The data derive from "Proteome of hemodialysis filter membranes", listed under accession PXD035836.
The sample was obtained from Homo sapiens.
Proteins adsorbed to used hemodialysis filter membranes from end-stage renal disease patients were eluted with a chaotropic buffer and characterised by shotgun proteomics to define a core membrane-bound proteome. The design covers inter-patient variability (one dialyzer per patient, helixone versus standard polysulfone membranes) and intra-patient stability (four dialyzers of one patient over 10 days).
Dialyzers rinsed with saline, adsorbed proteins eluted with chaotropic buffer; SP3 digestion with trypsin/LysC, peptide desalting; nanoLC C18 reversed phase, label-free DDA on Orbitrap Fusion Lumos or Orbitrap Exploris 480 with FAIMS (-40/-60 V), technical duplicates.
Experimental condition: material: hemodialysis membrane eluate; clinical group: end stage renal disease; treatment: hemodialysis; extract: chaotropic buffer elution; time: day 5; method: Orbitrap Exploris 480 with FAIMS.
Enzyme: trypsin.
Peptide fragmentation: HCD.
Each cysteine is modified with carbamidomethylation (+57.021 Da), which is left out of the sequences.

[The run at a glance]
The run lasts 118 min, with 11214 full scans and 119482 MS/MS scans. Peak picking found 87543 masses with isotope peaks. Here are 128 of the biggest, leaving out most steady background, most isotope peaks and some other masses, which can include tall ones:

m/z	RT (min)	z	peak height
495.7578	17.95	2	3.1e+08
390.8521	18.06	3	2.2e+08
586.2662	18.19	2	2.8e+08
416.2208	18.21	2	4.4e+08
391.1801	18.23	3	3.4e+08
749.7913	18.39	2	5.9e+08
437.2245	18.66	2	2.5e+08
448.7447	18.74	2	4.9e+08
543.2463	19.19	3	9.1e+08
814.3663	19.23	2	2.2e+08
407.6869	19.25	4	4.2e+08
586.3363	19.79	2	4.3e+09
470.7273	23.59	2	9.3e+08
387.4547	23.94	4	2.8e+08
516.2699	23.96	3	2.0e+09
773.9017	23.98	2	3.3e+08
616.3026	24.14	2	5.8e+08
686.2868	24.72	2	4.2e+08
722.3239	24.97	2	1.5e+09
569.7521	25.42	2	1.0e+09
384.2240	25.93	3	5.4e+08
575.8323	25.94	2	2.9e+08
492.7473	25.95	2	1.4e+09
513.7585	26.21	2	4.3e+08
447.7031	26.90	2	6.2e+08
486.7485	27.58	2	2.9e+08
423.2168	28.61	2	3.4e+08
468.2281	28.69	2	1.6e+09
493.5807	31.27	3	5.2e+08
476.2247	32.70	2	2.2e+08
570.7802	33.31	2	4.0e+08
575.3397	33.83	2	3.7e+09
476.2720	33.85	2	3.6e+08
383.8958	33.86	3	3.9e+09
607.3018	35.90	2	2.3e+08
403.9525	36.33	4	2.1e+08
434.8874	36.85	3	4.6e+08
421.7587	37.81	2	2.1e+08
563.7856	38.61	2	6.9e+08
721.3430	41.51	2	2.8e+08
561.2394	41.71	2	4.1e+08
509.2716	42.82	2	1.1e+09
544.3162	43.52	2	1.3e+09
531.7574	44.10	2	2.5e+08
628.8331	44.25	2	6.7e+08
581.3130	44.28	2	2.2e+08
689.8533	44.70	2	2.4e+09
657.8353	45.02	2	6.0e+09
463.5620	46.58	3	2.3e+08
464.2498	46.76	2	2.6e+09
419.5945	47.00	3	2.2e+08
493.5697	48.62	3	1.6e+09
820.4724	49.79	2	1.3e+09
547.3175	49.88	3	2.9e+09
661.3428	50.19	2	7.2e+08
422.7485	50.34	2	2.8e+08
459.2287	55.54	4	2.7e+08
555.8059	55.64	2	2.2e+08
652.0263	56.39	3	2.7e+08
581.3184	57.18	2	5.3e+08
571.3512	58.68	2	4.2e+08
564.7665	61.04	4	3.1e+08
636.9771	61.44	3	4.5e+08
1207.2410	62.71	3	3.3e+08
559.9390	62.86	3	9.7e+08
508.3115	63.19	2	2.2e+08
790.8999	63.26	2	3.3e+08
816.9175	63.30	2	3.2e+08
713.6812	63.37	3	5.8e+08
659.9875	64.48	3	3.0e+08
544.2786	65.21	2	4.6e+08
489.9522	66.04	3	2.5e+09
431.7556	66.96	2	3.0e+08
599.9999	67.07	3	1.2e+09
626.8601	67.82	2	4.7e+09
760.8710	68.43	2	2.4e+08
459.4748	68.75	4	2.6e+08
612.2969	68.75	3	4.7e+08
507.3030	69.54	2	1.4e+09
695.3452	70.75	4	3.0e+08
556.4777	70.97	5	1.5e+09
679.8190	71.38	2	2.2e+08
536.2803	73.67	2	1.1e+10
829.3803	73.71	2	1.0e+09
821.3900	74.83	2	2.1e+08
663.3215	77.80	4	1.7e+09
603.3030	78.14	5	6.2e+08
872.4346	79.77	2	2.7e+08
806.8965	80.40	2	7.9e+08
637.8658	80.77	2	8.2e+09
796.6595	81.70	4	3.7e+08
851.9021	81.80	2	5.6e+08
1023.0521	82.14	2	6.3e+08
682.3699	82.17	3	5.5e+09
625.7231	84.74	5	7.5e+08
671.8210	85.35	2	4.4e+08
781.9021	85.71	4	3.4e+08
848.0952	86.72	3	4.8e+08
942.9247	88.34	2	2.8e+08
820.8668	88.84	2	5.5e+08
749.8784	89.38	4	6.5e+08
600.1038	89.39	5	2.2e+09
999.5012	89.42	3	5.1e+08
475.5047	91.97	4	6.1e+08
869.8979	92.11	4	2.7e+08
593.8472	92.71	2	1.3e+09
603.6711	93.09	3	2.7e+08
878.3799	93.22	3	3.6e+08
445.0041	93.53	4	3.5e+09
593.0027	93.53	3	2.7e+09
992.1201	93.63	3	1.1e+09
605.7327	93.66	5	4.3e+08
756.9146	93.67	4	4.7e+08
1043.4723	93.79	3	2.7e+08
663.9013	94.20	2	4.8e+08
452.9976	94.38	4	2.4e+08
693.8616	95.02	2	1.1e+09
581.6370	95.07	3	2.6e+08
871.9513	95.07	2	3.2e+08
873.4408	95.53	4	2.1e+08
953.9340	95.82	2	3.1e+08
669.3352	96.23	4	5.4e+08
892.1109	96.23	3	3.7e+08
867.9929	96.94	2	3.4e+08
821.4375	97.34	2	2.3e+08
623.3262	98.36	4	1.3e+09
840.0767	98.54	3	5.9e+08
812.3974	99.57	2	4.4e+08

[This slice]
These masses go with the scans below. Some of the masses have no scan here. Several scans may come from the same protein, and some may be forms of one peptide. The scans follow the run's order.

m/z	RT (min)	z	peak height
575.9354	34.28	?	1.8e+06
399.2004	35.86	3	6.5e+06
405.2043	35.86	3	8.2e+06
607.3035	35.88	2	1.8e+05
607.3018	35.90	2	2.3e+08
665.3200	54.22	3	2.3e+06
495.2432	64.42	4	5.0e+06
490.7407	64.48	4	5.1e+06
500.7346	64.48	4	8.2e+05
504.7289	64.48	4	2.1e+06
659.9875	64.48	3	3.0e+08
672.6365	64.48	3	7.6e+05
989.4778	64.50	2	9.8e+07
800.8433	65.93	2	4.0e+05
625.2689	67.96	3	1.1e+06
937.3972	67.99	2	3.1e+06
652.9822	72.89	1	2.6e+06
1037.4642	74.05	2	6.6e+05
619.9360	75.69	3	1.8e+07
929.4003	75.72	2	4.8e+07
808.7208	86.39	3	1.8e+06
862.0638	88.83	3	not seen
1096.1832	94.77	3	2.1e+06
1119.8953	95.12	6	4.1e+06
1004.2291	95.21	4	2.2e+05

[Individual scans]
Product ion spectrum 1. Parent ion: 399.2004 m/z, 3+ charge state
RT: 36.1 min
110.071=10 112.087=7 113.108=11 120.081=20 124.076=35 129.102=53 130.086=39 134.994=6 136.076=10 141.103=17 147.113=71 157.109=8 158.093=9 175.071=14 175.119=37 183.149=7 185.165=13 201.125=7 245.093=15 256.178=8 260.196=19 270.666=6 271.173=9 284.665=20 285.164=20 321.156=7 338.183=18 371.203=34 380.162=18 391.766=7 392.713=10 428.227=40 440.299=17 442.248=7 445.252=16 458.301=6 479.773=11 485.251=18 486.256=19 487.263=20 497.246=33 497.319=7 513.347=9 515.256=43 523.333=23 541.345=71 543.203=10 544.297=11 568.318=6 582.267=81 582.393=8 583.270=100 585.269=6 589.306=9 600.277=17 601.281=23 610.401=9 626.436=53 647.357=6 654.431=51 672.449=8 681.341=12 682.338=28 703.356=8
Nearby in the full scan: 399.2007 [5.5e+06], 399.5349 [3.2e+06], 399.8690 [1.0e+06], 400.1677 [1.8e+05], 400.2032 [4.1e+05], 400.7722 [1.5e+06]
Marked peaks: 112.09 Imm-R-17 | 120.08 b2-17^2 | 136.08 Imm-Y | 157.11 y1-18 | 158.09 y1-17 | 175.12 y1 | 256.18 b2 | 321.16 y2-17 | 338.18 y2 | 371.20 b3 | 428.23 b4 | 485.25 y3 | 487.26 a5 | 497.25 b5-18 | 515.26 b5 | 582.27 y4 | 681.34 y5
Best hit: RVDGSVD(-h2o)FYR - strong

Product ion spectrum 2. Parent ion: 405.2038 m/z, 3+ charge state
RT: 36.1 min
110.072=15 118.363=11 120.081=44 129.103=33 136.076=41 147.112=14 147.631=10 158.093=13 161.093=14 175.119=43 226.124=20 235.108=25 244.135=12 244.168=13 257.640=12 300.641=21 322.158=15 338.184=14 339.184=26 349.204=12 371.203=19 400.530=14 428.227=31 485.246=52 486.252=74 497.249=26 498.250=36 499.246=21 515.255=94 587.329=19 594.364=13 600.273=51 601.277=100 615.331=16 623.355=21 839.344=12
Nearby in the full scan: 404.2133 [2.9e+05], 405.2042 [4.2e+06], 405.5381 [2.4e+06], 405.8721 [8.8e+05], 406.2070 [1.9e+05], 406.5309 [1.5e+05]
Against scan 1, this peptide measures about 18.01 Da heavier. Shared peaks include scan 1's b3, b4, b5, y1, y2 and y3. Shifted by that mass: scan 1's y4 to 600.27.
Marked peaks: 120.08 b2-17^2 | 136.08 Imm-Y | 158.09 y1-17 | 175.12 y1 | 300.64 y4^2 | 338.18 y2 | 371.20 b3 | 428.23 b4 | 485.25 y3 | 497.25 b5-18 | 515.26 b5 | 600.27 y4
Best hit: RVDGSVDFYR - very strong

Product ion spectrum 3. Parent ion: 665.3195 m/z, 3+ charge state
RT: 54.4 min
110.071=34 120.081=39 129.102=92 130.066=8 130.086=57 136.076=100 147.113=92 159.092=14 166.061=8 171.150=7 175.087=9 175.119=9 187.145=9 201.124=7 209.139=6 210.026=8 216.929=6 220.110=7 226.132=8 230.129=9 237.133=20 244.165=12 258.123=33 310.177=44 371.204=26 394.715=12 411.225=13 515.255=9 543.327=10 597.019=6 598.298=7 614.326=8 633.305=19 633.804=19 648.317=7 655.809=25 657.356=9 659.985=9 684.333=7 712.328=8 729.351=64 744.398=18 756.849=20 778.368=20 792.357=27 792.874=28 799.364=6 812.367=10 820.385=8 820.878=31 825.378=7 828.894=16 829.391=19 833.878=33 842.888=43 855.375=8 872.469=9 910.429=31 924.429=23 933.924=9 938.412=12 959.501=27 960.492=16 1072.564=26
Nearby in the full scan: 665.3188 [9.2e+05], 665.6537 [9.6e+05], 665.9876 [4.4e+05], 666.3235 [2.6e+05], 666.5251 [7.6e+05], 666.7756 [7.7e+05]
Marked peaks: 120.08 b2-17^2 | 129.10 y1-18 | 130.09 y1-17 | 136.08 Imm-Y | 147.11 y1 | 159.09 Imm-W | 310.18 y2 | 371.20 b3 | 411.23 y3 | 515.26 b5 | 598.30 b10^2 | 614.33 b6 | 633.31 y9^2 | 633.80 y9^2+i | 655.81 b11^2 | 684.33 y5 | 712.33 b7-17 | 729.35 b7 | 756.85 b12^2 | 792.36 b13^2 | 799.36 y6 | 812.37 y13^2 | 833.88 b14-18^2 | 842.89 b14^2 | 910.43 y15-18^2 | 924.43 b15^2
Best hit: RVDGSVDFYRDW(ox)ATYK - strong

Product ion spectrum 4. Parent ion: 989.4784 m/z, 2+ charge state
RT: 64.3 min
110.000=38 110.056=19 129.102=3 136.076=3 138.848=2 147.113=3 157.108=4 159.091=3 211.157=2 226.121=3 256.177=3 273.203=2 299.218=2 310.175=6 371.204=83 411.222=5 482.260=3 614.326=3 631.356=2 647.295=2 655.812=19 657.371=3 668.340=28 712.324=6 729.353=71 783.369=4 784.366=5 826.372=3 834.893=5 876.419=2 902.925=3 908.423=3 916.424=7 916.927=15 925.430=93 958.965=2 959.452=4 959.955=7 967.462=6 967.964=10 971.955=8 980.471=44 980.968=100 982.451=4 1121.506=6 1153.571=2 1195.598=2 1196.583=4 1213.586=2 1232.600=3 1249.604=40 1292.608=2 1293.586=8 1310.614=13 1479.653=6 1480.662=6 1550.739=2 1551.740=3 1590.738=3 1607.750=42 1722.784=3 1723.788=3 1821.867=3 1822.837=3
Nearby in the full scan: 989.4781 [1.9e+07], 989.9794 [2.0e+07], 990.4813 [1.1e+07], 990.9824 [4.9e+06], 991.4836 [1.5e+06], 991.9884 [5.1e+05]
Against scan 3, this peptide measures about 15.99 Da lighter. Recurring here: scan 3's b3, b6, b7, b11^2, y1, y2 and y3. Moved by the same mass, divided by the ion's charge: that scan's b13^2 to 784.37, b14^2 to 834.89, b15^2 to 916.42, y5 to 668.34, y6 to 783.37.
Marked peaks: 129.10 y1-18 | 136.08 Imm-Y | 147.11 y1 | 159.09 Imm-W | 256.18 b2 | 310.18 y2 | 371.20 b3 | 411.22 y3 | 482.26 y4 | 614.33 b6 | 647.30 b11-17^2 | 655.81 b11^2 | 668.34 y5 | 712.32 b7-17 | 729.35 b7 | 783.37 y6 | 784.37 b13^2 | 826.37 b14-17^2 | 834.89 b14^2 | 876.42 b8 | 902.93 y15-17^2 | 916.42 b15^2 | 916.93 b15^2+i | 980.47 p-18^2 | 980.97 p-17^2 | 1195.60 b10 | 1249.60 y9 | 1292.61 b11-18 | 1293.59 b11-17 | 1310.61 b11 | 1479.65 b12-17 | 1480.66 b12-17+i | 1550.74 y12 | 1551.74 y12+i | 1590.74 y13-17 | 1607.75 y13 | 1722.78 y14 | 1723.79 y14+i | 1821.87 y15
Best hit: RVDGSVDFYRDWATYK - very strong

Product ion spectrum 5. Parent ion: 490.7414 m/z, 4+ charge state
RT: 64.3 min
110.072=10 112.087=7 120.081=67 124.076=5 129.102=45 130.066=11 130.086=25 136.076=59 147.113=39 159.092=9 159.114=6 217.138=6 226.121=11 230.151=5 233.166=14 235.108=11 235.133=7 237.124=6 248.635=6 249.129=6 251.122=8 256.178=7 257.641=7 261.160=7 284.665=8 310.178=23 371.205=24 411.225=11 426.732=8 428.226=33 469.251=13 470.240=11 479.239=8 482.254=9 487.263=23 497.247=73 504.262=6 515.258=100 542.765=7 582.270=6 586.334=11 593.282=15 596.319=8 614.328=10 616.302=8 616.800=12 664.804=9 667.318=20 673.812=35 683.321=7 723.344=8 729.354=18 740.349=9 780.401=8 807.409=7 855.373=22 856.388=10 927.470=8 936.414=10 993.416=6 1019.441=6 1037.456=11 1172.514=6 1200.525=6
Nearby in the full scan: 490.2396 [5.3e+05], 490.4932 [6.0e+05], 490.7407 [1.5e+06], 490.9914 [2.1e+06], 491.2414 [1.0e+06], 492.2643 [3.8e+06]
Compared with scan 4, this peptide measures about 18.01 Da lighter. Shared peaks include scan 4's b2, b3, b6, b7, y1, y2 and y3.
Marked peaks: 112.09 Imm-R-17 | 120.08 b2-17^2 | 129.10 y1-18 | 130.09 y1-17 | 136.08 Imm-Y | 147.11 y1 | 159.09 Imm-W | 249.13 b5-18^2 | 256.18 b2 | 310.18 y2 | 371.21 b3 | 411.23 y3 | 428.23 b4 | 487.26 a5 | 497.25 b5-18 | 515.26 b5 | 542.77 y8^2 | 582.27 DFYR internal | 586.33 a6 | 596.32 b6-18 | 614.33 b6 | 616.30 y9^2 | 616.80 y9^2+i | 664.80 y10-18^2 | 673.81 y10^2 | 723.34 y11^2 | 729.35 b7
Best hit: RVDGSVDFYRD(-h2o)WATYK - moderate; else RVDGSVDFYRDWAT(-h2o)YK - very weak

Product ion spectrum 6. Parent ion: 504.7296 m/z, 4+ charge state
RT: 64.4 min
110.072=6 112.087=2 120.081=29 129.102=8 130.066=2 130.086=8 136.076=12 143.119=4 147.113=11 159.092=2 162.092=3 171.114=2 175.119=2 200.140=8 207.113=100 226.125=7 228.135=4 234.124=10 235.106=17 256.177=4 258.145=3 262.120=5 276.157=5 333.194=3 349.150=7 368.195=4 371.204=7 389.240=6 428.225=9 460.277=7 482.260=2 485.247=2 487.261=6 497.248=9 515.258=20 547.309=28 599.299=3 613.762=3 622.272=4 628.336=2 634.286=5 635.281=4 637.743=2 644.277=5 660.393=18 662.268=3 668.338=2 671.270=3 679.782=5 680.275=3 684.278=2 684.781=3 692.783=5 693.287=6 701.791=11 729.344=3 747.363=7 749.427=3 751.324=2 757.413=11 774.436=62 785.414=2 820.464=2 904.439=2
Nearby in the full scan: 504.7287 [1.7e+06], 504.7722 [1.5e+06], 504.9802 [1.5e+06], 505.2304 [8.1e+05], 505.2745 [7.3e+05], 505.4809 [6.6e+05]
Against scan 4, this peptide measures about 37.95 Da heavier. The peaks in common include scan 4's b2, b3, y1, y4 and y5.
Marked peaks: 112.09 Imm-R-17 | 120.08 b2-17^2 | 129.10 y1-18 | 130.09 y1-17 | 136.08 Imm-Y | 147.11 y1 | 159.09 Imm-W | 256.18 b2 | 371.20 b3 | 428.23 b4 | 482.26 y4 | 487.26 a5 | 497.25 b5-18 | 515.26 b5 | 644.28 y9^2 | 668.34 y5 | 692.78 y10-18^2 | 693.29 y10-18^2+i | 701.79 y10^2 | 751.32 y11^2
Best hit: RVDGSVDFYRDWATYK with a calcium ion in place of two protons (+37.947 Da); the site is not settled - strong

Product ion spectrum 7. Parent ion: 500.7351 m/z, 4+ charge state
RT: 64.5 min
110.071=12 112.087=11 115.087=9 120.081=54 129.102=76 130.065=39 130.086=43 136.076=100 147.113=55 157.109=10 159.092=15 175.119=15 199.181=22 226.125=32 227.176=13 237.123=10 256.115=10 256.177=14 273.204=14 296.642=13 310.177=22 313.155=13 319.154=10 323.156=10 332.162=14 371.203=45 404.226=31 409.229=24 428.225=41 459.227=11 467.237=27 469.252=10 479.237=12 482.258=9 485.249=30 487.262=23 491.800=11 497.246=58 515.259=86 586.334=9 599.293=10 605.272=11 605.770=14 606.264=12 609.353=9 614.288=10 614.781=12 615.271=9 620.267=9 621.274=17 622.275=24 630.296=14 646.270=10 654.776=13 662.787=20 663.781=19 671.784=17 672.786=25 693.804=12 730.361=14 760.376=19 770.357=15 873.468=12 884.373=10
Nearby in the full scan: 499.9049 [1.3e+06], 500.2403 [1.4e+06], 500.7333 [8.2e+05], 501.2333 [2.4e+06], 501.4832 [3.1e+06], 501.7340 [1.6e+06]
Compared with scan 4, the neutral mass is about 21.97 Da heavier. Shared peaks include scan 4's b2, b3, y1, y2 and y4.
Marked peaks: 112.09 Imm-R-17 | 120.08 b2-17^2 | 129.10 y1-18 | 130.09 y1-17 | 136.08 Imm-Y | 147.11 y1 | 159.09 Imm-W | 256.18 b2 | 310.18 y2 | 371.20 b3 | 428.23 b4 | 467.24 FYR internal | 482.26 y4 | 487.26 a5 | 497.25 b5-18 | 515.26 b5 | 615.27 y15^3 | 693.80 y10^2
Best hit: RVDGSVDFYRDWATYK with a sodium ion in place of a proton (+21.982 Da); the site is not settled - strong

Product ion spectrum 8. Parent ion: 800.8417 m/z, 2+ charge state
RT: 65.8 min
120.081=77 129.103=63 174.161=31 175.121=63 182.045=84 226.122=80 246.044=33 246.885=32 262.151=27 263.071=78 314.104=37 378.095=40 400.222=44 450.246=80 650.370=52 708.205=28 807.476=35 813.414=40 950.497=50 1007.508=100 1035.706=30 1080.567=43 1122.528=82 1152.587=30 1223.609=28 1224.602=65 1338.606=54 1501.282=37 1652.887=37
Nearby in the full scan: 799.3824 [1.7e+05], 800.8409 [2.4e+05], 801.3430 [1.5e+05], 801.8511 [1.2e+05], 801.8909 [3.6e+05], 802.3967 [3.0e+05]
Marked peaks: 120.08 Imm-F | 175.12 y1 | 263.07 b2 | 378.10 b3 | 450.25 y3 | 650.37 y5 | 708.21 b7 | 950.50 y8 | 1007.51 y9 | 1122.53 y10 | 1338.61 y12
Best hit: DM(ox)DTDGGGWTVFQR - very strong

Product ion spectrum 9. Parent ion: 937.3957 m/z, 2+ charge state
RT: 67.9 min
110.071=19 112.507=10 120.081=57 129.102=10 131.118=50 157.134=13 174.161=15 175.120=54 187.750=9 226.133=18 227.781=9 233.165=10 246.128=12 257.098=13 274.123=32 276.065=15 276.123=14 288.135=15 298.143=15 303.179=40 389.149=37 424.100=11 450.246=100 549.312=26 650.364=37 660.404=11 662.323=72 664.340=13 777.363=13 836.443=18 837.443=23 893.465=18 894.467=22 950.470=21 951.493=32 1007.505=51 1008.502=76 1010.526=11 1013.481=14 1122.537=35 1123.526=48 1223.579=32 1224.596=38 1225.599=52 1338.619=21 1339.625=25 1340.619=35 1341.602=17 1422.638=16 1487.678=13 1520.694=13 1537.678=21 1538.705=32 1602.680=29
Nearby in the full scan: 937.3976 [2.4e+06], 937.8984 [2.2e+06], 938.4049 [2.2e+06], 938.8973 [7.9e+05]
Relative to scan 8, the neutral mass is about 273.11 Da heavier. Shared peaks include that scan's y1, y3, y5, y9, y10 and y12. Shifted by that mass: scan 8's y8 to 1223.58 (y11 here).
Marked peaks: 120.08 Imm-F | 175.12 y1 | 246.13 a2 | 274.12 b2 | 276.07 CD internal | 288.14 WT internal | 303.18 y2 | 389.15 b3 | 450.25 y3 | 549.31 y4 | 650.36 y5 | 836.44 y6 | 893.47 y7 | 1007.51 y9 | 1122.54 y10 | 1223.58 y11 | 1338.62 y12 | 1339.63 y12+i | 1340.62 y12+2i
Best hit: LCDM(ox)DTDGGGWTVFQR - very strong

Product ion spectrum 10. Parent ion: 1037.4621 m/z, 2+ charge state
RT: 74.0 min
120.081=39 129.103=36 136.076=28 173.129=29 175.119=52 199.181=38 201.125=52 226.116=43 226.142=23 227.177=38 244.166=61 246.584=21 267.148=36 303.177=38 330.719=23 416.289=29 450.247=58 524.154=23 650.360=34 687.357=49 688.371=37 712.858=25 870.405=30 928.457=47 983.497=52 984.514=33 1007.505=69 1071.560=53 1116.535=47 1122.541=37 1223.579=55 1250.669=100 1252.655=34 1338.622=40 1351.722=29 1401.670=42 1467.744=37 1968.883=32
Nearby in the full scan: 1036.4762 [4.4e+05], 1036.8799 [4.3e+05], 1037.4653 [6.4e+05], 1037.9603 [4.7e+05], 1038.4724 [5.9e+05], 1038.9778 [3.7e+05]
Against scan 9, the neutral mass is about 200.13 Da heavier. The peaks in common include scan 9's y1, y2, y3, y5, y9, y10, y11 and y12.
Marked peaks: 120.08 Imm-F | 173.13 a2 | 175.12 y1 | 201.13 b2 | 303.18 y2 | 450.25 y3 | 650.36 y5 | 1007.51 y9 | 1122.54 y10 | 1223.58 y11 | 1338.62 y12
Best hit: TVLCDM(ox)DTDGGGWTVFQR - very strong

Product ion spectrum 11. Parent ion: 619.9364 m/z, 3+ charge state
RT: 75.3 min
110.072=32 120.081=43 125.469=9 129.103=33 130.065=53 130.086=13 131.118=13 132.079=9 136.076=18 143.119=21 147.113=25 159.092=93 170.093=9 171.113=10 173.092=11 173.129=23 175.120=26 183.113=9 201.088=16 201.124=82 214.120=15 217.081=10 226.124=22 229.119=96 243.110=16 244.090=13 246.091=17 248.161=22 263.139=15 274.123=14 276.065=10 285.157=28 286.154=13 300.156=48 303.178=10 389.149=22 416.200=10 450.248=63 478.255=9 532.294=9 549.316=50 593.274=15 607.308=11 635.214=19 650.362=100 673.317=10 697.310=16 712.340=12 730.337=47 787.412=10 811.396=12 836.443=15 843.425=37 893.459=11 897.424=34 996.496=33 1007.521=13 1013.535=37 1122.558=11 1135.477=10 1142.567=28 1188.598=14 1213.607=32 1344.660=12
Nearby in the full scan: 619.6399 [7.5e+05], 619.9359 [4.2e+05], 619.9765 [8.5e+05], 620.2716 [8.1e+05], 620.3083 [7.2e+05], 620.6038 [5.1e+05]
Relative to scan 9, the neutral mass is about 15.99 Da lighter. Recurring here: scan 9's y1, y2, y3, y4, y5, y6, y7 and y9.
Marked peaks: 120.08 Imm-F | 159.09 Imm-W | 175.12 y1 | 274.12 b2 | 286.15 y2-17 | 303.18 y2 | 389.15 b3 | 450.25 y3 | 532.29 y4-17 | 549.32 y4 | 635.21 b5 | 650.36 y5 | 836.44 y6 | 893.46 y7 | 1007.52 y9
Best hit: LCDMDTDGGGWTVFQR - very strong

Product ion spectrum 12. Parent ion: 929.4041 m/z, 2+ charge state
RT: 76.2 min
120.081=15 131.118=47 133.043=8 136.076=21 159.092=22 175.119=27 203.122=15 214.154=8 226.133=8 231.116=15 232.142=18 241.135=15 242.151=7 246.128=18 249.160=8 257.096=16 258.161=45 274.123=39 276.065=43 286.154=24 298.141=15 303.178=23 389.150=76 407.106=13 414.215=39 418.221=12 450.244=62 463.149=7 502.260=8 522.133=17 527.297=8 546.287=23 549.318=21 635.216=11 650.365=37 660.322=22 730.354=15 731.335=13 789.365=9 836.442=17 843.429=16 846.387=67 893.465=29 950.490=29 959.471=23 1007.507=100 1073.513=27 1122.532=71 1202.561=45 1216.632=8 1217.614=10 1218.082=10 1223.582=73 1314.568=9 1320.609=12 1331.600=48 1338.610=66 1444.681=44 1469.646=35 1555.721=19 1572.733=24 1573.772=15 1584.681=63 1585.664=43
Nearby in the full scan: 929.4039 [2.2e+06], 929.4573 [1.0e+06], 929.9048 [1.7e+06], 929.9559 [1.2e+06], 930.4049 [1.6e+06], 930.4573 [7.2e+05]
The same neutral mass as scan 11, at another charge. Recurring here: that scan's y1, y2, y3, y4, y5, y6, y7 and y9.
Marked peaks: 120.08 Imm-F | 133.04 Imm-C(cam) | 159.09 Imm-W | 175.12 y1 | 246.13 a2 | 274.12 b2 | 276.07 CD internal | 286.15 y2-17 | 303.18 y2 | 389.15 b3 | 407.11 CDM internal | 450.24 y3 | 463.15 DMDT internal | 522.13 CDMD internal | 549.32 y4 | 635.22 b5 | 650.37 y5 | 836.44 y6 | 893.47 y7 | 950.49 y8 | 1007.51 y9 | 1122.53 y10 | 1223.58 y11 | 1320.61 y12-18 | 1338.61 y12 | 1469.65 y13 | 1584.68 y14
Best hit: LCDMDTDGGGWTVFQR - very strong

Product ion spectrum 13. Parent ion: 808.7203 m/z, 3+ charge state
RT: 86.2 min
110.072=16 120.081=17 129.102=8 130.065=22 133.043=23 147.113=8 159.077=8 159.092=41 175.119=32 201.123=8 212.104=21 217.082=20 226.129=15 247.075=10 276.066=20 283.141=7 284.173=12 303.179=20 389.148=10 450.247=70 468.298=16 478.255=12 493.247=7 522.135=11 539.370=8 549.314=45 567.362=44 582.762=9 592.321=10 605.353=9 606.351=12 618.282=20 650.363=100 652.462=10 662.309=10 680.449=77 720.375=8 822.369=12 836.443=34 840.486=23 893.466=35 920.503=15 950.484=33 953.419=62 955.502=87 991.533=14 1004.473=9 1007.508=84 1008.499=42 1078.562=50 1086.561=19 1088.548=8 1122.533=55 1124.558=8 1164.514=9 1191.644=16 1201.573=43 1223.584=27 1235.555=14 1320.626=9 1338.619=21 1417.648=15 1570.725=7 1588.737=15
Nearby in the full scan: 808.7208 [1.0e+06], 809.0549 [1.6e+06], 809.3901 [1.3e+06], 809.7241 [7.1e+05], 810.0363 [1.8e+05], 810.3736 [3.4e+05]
Compared with scan 12, this peptide measures about 566.35 Da heavier. Shared peaks include that scan's y5, y6, y7, y8, y9, y10, y11 and y12. Shifted by that mass: scan 12's b2 to 840.49 (b7 here), b3 to 955.50 (b8 here), b5 to 1201.57 (b10 here).
Marked peaks: 120.08 Imm-F | 133.04 Imm-C(cam) | 159.09 Imm-W | 175.12 y1 | 201.12 TV internal | 217.08 DT internal | 247.08 DM internal | 276.07 CD internal | 303.18 y2 | 389.15 LCD internal | 450.25 y3 | 468.30 b4 | 478.26 b8^2 | 522.14 CDMD internal | 539.37 a5 | 549.31 y4 | 567.36 b5 | 650.36 y5 | 680.45 b6 | 836.44 y6 | 840.49 b7 | 893.47 y7 | 950.48 y8 | 955.50 b8 | 1007.51 y9 | 1086.56 b9 | 1122.53 y10 | 1201.57 b10 | 1223.58 y11 | 1338.62 y12 | 1417.65 b12 | 1570.73 b15-18 | 1588.74 b15
Best hit: RPLTVLCDMDTDGGGWTVFQR - very strong

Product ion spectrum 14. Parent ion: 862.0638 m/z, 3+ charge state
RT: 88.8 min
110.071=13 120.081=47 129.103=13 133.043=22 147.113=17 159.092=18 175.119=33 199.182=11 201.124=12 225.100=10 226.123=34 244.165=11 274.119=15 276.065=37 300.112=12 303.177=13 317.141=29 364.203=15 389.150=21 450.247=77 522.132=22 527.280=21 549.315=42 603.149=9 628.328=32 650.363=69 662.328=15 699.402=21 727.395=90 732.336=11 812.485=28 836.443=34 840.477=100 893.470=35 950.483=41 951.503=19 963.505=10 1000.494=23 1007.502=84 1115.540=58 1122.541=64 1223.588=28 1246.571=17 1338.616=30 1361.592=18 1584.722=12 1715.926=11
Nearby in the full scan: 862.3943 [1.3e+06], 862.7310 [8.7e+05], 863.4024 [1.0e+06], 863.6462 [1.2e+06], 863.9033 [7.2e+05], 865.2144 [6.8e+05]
Against scan 13, the neutral mass is about 160.03 Da heavier. Shared peaks include that scan's y5, y6, y7, y8, y9, y10, y11 and y12. Moved by the same mass: that scan's b4 to 628.33 (b5 here), b5 to 727.40 (b6 here), b6 to 840.48 (b7 here), b7 to 1000.49 (b8 here), b8 to 1115.54 (b9 here).
Marked peaks: 120.08 Imm-F | 133.04 a1 | 159.09 Imm-W | 175.12 y1 | 201.12 TV internal | 276.07 CD internal | 300.11 b2-17 | 303.18 y2 | 317.14 b2 | 364.20 b6^2 | 389.15 LCD internal | 450.25 y3 | 522.13 CDMD internal | 527.28 b4 | 549.32 y4 | 628.33 b5 | 650.36 y5 | 699.40 a6 | 727.40 b6 | 812.49 a7 | 836.44 y6 | 840.48 b7 | 893.47 y7 | 950.48 y8 | 1000.49 b8 | 1007.50 y9 | 1115.54 b9 | 1122.54 y10 | 1223.59 y11 | 1246.57 b10 | 1338.62 y12 | 1361.59 b11
Best hit: CRPLTVLCDMDTDGGGWTVFQR - very strong

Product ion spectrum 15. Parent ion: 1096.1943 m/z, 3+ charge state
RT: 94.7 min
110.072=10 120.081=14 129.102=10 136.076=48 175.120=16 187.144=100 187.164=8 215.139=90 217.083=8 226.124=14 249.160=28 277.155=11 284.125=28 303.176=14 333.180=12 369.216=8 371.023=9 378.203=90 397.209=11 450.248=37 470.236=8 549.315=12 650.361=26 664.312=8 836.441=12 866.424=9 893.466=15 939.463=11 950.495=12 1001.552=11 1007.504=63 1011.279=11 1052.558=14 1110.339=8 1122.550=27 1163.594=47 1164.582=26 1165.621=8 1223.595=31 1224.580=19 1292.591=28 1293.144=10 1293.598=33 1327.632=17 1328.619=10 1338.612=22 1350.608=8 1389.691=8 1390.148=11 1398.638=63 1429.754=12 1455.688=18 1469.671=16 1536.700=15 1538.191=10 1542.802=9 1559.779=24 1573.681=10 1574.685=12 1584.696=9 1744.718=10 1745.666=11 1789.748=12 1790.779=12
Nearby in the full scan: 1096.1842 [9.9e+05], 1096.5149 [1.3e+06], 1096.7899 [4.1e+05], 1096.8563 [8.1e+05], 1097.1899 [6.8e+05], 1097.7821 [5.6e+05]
Compared with scan 14, the neutral mass is about 702.39 Da heavier. Recurring here: scan 14's y5, y6, y7, y8, y9, y10, y11 and y12.
Marked peaks: 120.08 Imm-F | 136.08 Imm-Y | 175.12 y1 | 187.14 a2 | 215.14 b2 | 217.08 DT internal | 249.16 IY-28 internal | 277.16 IY internal | 303.18 y2 | 378.20 b3 | 450.25 y3 | 549.32 y4 | 650.36 y5 | 836.44 y6 | 893.47 y7 | 950.50 y8 | 1007.50 y9 | 1122.55 y10 | 1223.60 y11 | 1292.59 y22^2 | 1338.61 y12 | 1398.64 y24^2 | 1429.75 b12 | 1469.67 y13 | 1536.70 y26^2 | 1584.70 y14 | 1744.72 y15
Best hit: TIYLPDCRPLTVLCDMDTDGGGWTVFQR - strong

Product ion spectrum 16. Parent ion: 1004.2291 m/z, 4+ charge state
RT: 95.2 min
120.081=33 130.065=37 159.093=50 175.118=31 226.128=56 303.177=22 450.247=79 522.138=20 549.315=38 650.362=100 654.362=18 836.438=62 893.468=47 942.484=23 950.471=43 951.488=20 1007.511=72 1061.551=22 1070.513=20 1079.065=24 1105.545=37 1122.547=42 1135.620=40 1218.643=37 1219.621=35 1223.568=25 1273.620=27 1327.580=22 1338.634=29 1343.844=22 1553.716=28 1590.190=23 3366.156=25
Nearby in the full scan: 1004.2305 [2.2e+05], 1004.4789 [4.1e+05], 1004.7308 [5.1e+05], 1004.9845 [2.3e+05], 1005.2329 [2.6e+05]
Relative to scan 15, the neutral mass is about 727.33 Da heavier. Shared peaks include scan 15's y4, y5, y6, y7, y9, y10, y11 and y12. Shifted by that mass: scan 15's b2 to 942.48 (b8 here), b3 to 1105.55 (b9 here).
Marked peaks: 120.08 Imm-F | 159.09 Imm-W | 175.12 y1 | 303.18 y2 | 450.25 y3 | 549.32 y4 | 650.36 y5 | 836.44 y6 | 893.47 y7 | 942.48 b8 | 950.47 y8 | 1007.51 y9 | 1079.07 b18^2 | 1105.55 b9 | 1122.55 y10 | 1218.64 b10 | 1223.57 y11 | 1338.63 y12
Best hit: FLSGWHTIYLPDCRPLTVLCDMDTDGGGWTVFQR - strong

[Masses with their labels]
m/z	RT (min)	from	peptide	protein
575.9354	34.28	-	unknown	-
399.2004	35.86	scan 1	RVDGSVD(-h2o)FYR	FCN2
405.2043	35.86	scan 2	RVDGSVDFYR	FCN2
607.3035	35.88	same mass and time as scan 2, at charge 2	RVDGSVDFYR	FCN2
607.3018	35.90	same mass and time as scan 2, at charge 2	RVDGSVDFYR	FCN2
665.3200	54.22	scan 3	RVDGSVDFYRDW(ox)ATYK	FCN2
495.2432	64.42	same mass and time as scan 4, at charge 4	RVDGSVDFYRDWATYK	FCN2
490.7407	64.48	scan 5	RVDGSVDFYRD(-h2o)WATYK (uncertain)	FCN2, if the peptide is right
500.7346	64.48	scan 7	RVDGSVDFYRDWATYK, carrying a sodium ion in place of a proton (+21.982 Da) at an undetermined site	FCN2
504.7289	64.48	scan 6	RVDGSVDFYRDWATYK plus a calcium ion in place of two protons (+37.947 Da), site not determined	FCN2
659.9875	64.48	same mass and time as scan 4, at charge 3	RVDGSVDFYRDWATYK	FCN2
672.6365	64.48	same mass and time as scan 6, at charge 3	RVDGSVDFYRDWATYK with a calcium ion in place of two protons (+37.947 Da); the site is not settled	FCN2
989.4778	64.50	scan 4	RVDGSVDFYRDWATYK	FCN2
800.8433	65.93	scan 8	DM(ox)DTDGGGWTVFQR	FCN2 (or a close relative)
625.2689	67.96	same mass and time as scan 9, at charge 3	LCDM(ox)DTDGGGWTVFQR	FCN2 (or a close relative)
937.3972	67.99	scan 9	LCDM(ox)DTDGGGWTVFQR	FCN2 (or a close relative)
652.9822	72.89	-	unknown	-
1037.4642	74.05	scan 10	TVLCDM(ox)DTDGGGWTVFQR	FCN2 (or a close relative)
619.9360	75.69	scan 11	LCDMDTDGGGWTVFQR	FCN2 (or a close relative)
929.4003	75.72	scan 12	LCDMDTDGGGWTVFQR	FCN2 (or a close relative)
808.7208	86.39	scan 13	RPLTVLCDMDTDGGGWTVFQR	FCN2 (or a close relative)
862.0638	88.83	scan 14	CRPLTVLCDMDTDGGGWTVFQR	FCN2 (or a close relative)
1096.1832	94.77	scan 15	TIYLPDCRPLTVLCDMDTDGGGWTVFQR	FCN2 (or a close relative)
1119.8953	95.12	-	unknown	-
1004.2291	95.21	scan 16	FLSGWHTIYLPDCRPLTVLCDMDTDGGGWTVFQR	FCN2 (or a close relative)

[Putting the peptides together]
- Scans 1, 2, 3, 4, 6, 7, 8, 9, 10, 11, 12, 13, 14, 15 and 16: 9 peptides of Ficolin-2 (FCN2, Q15485). These scans cover residues 114-163 of its 313 residues. 7 of the peptides could also come from a close relative. Scan 5 may belong here too.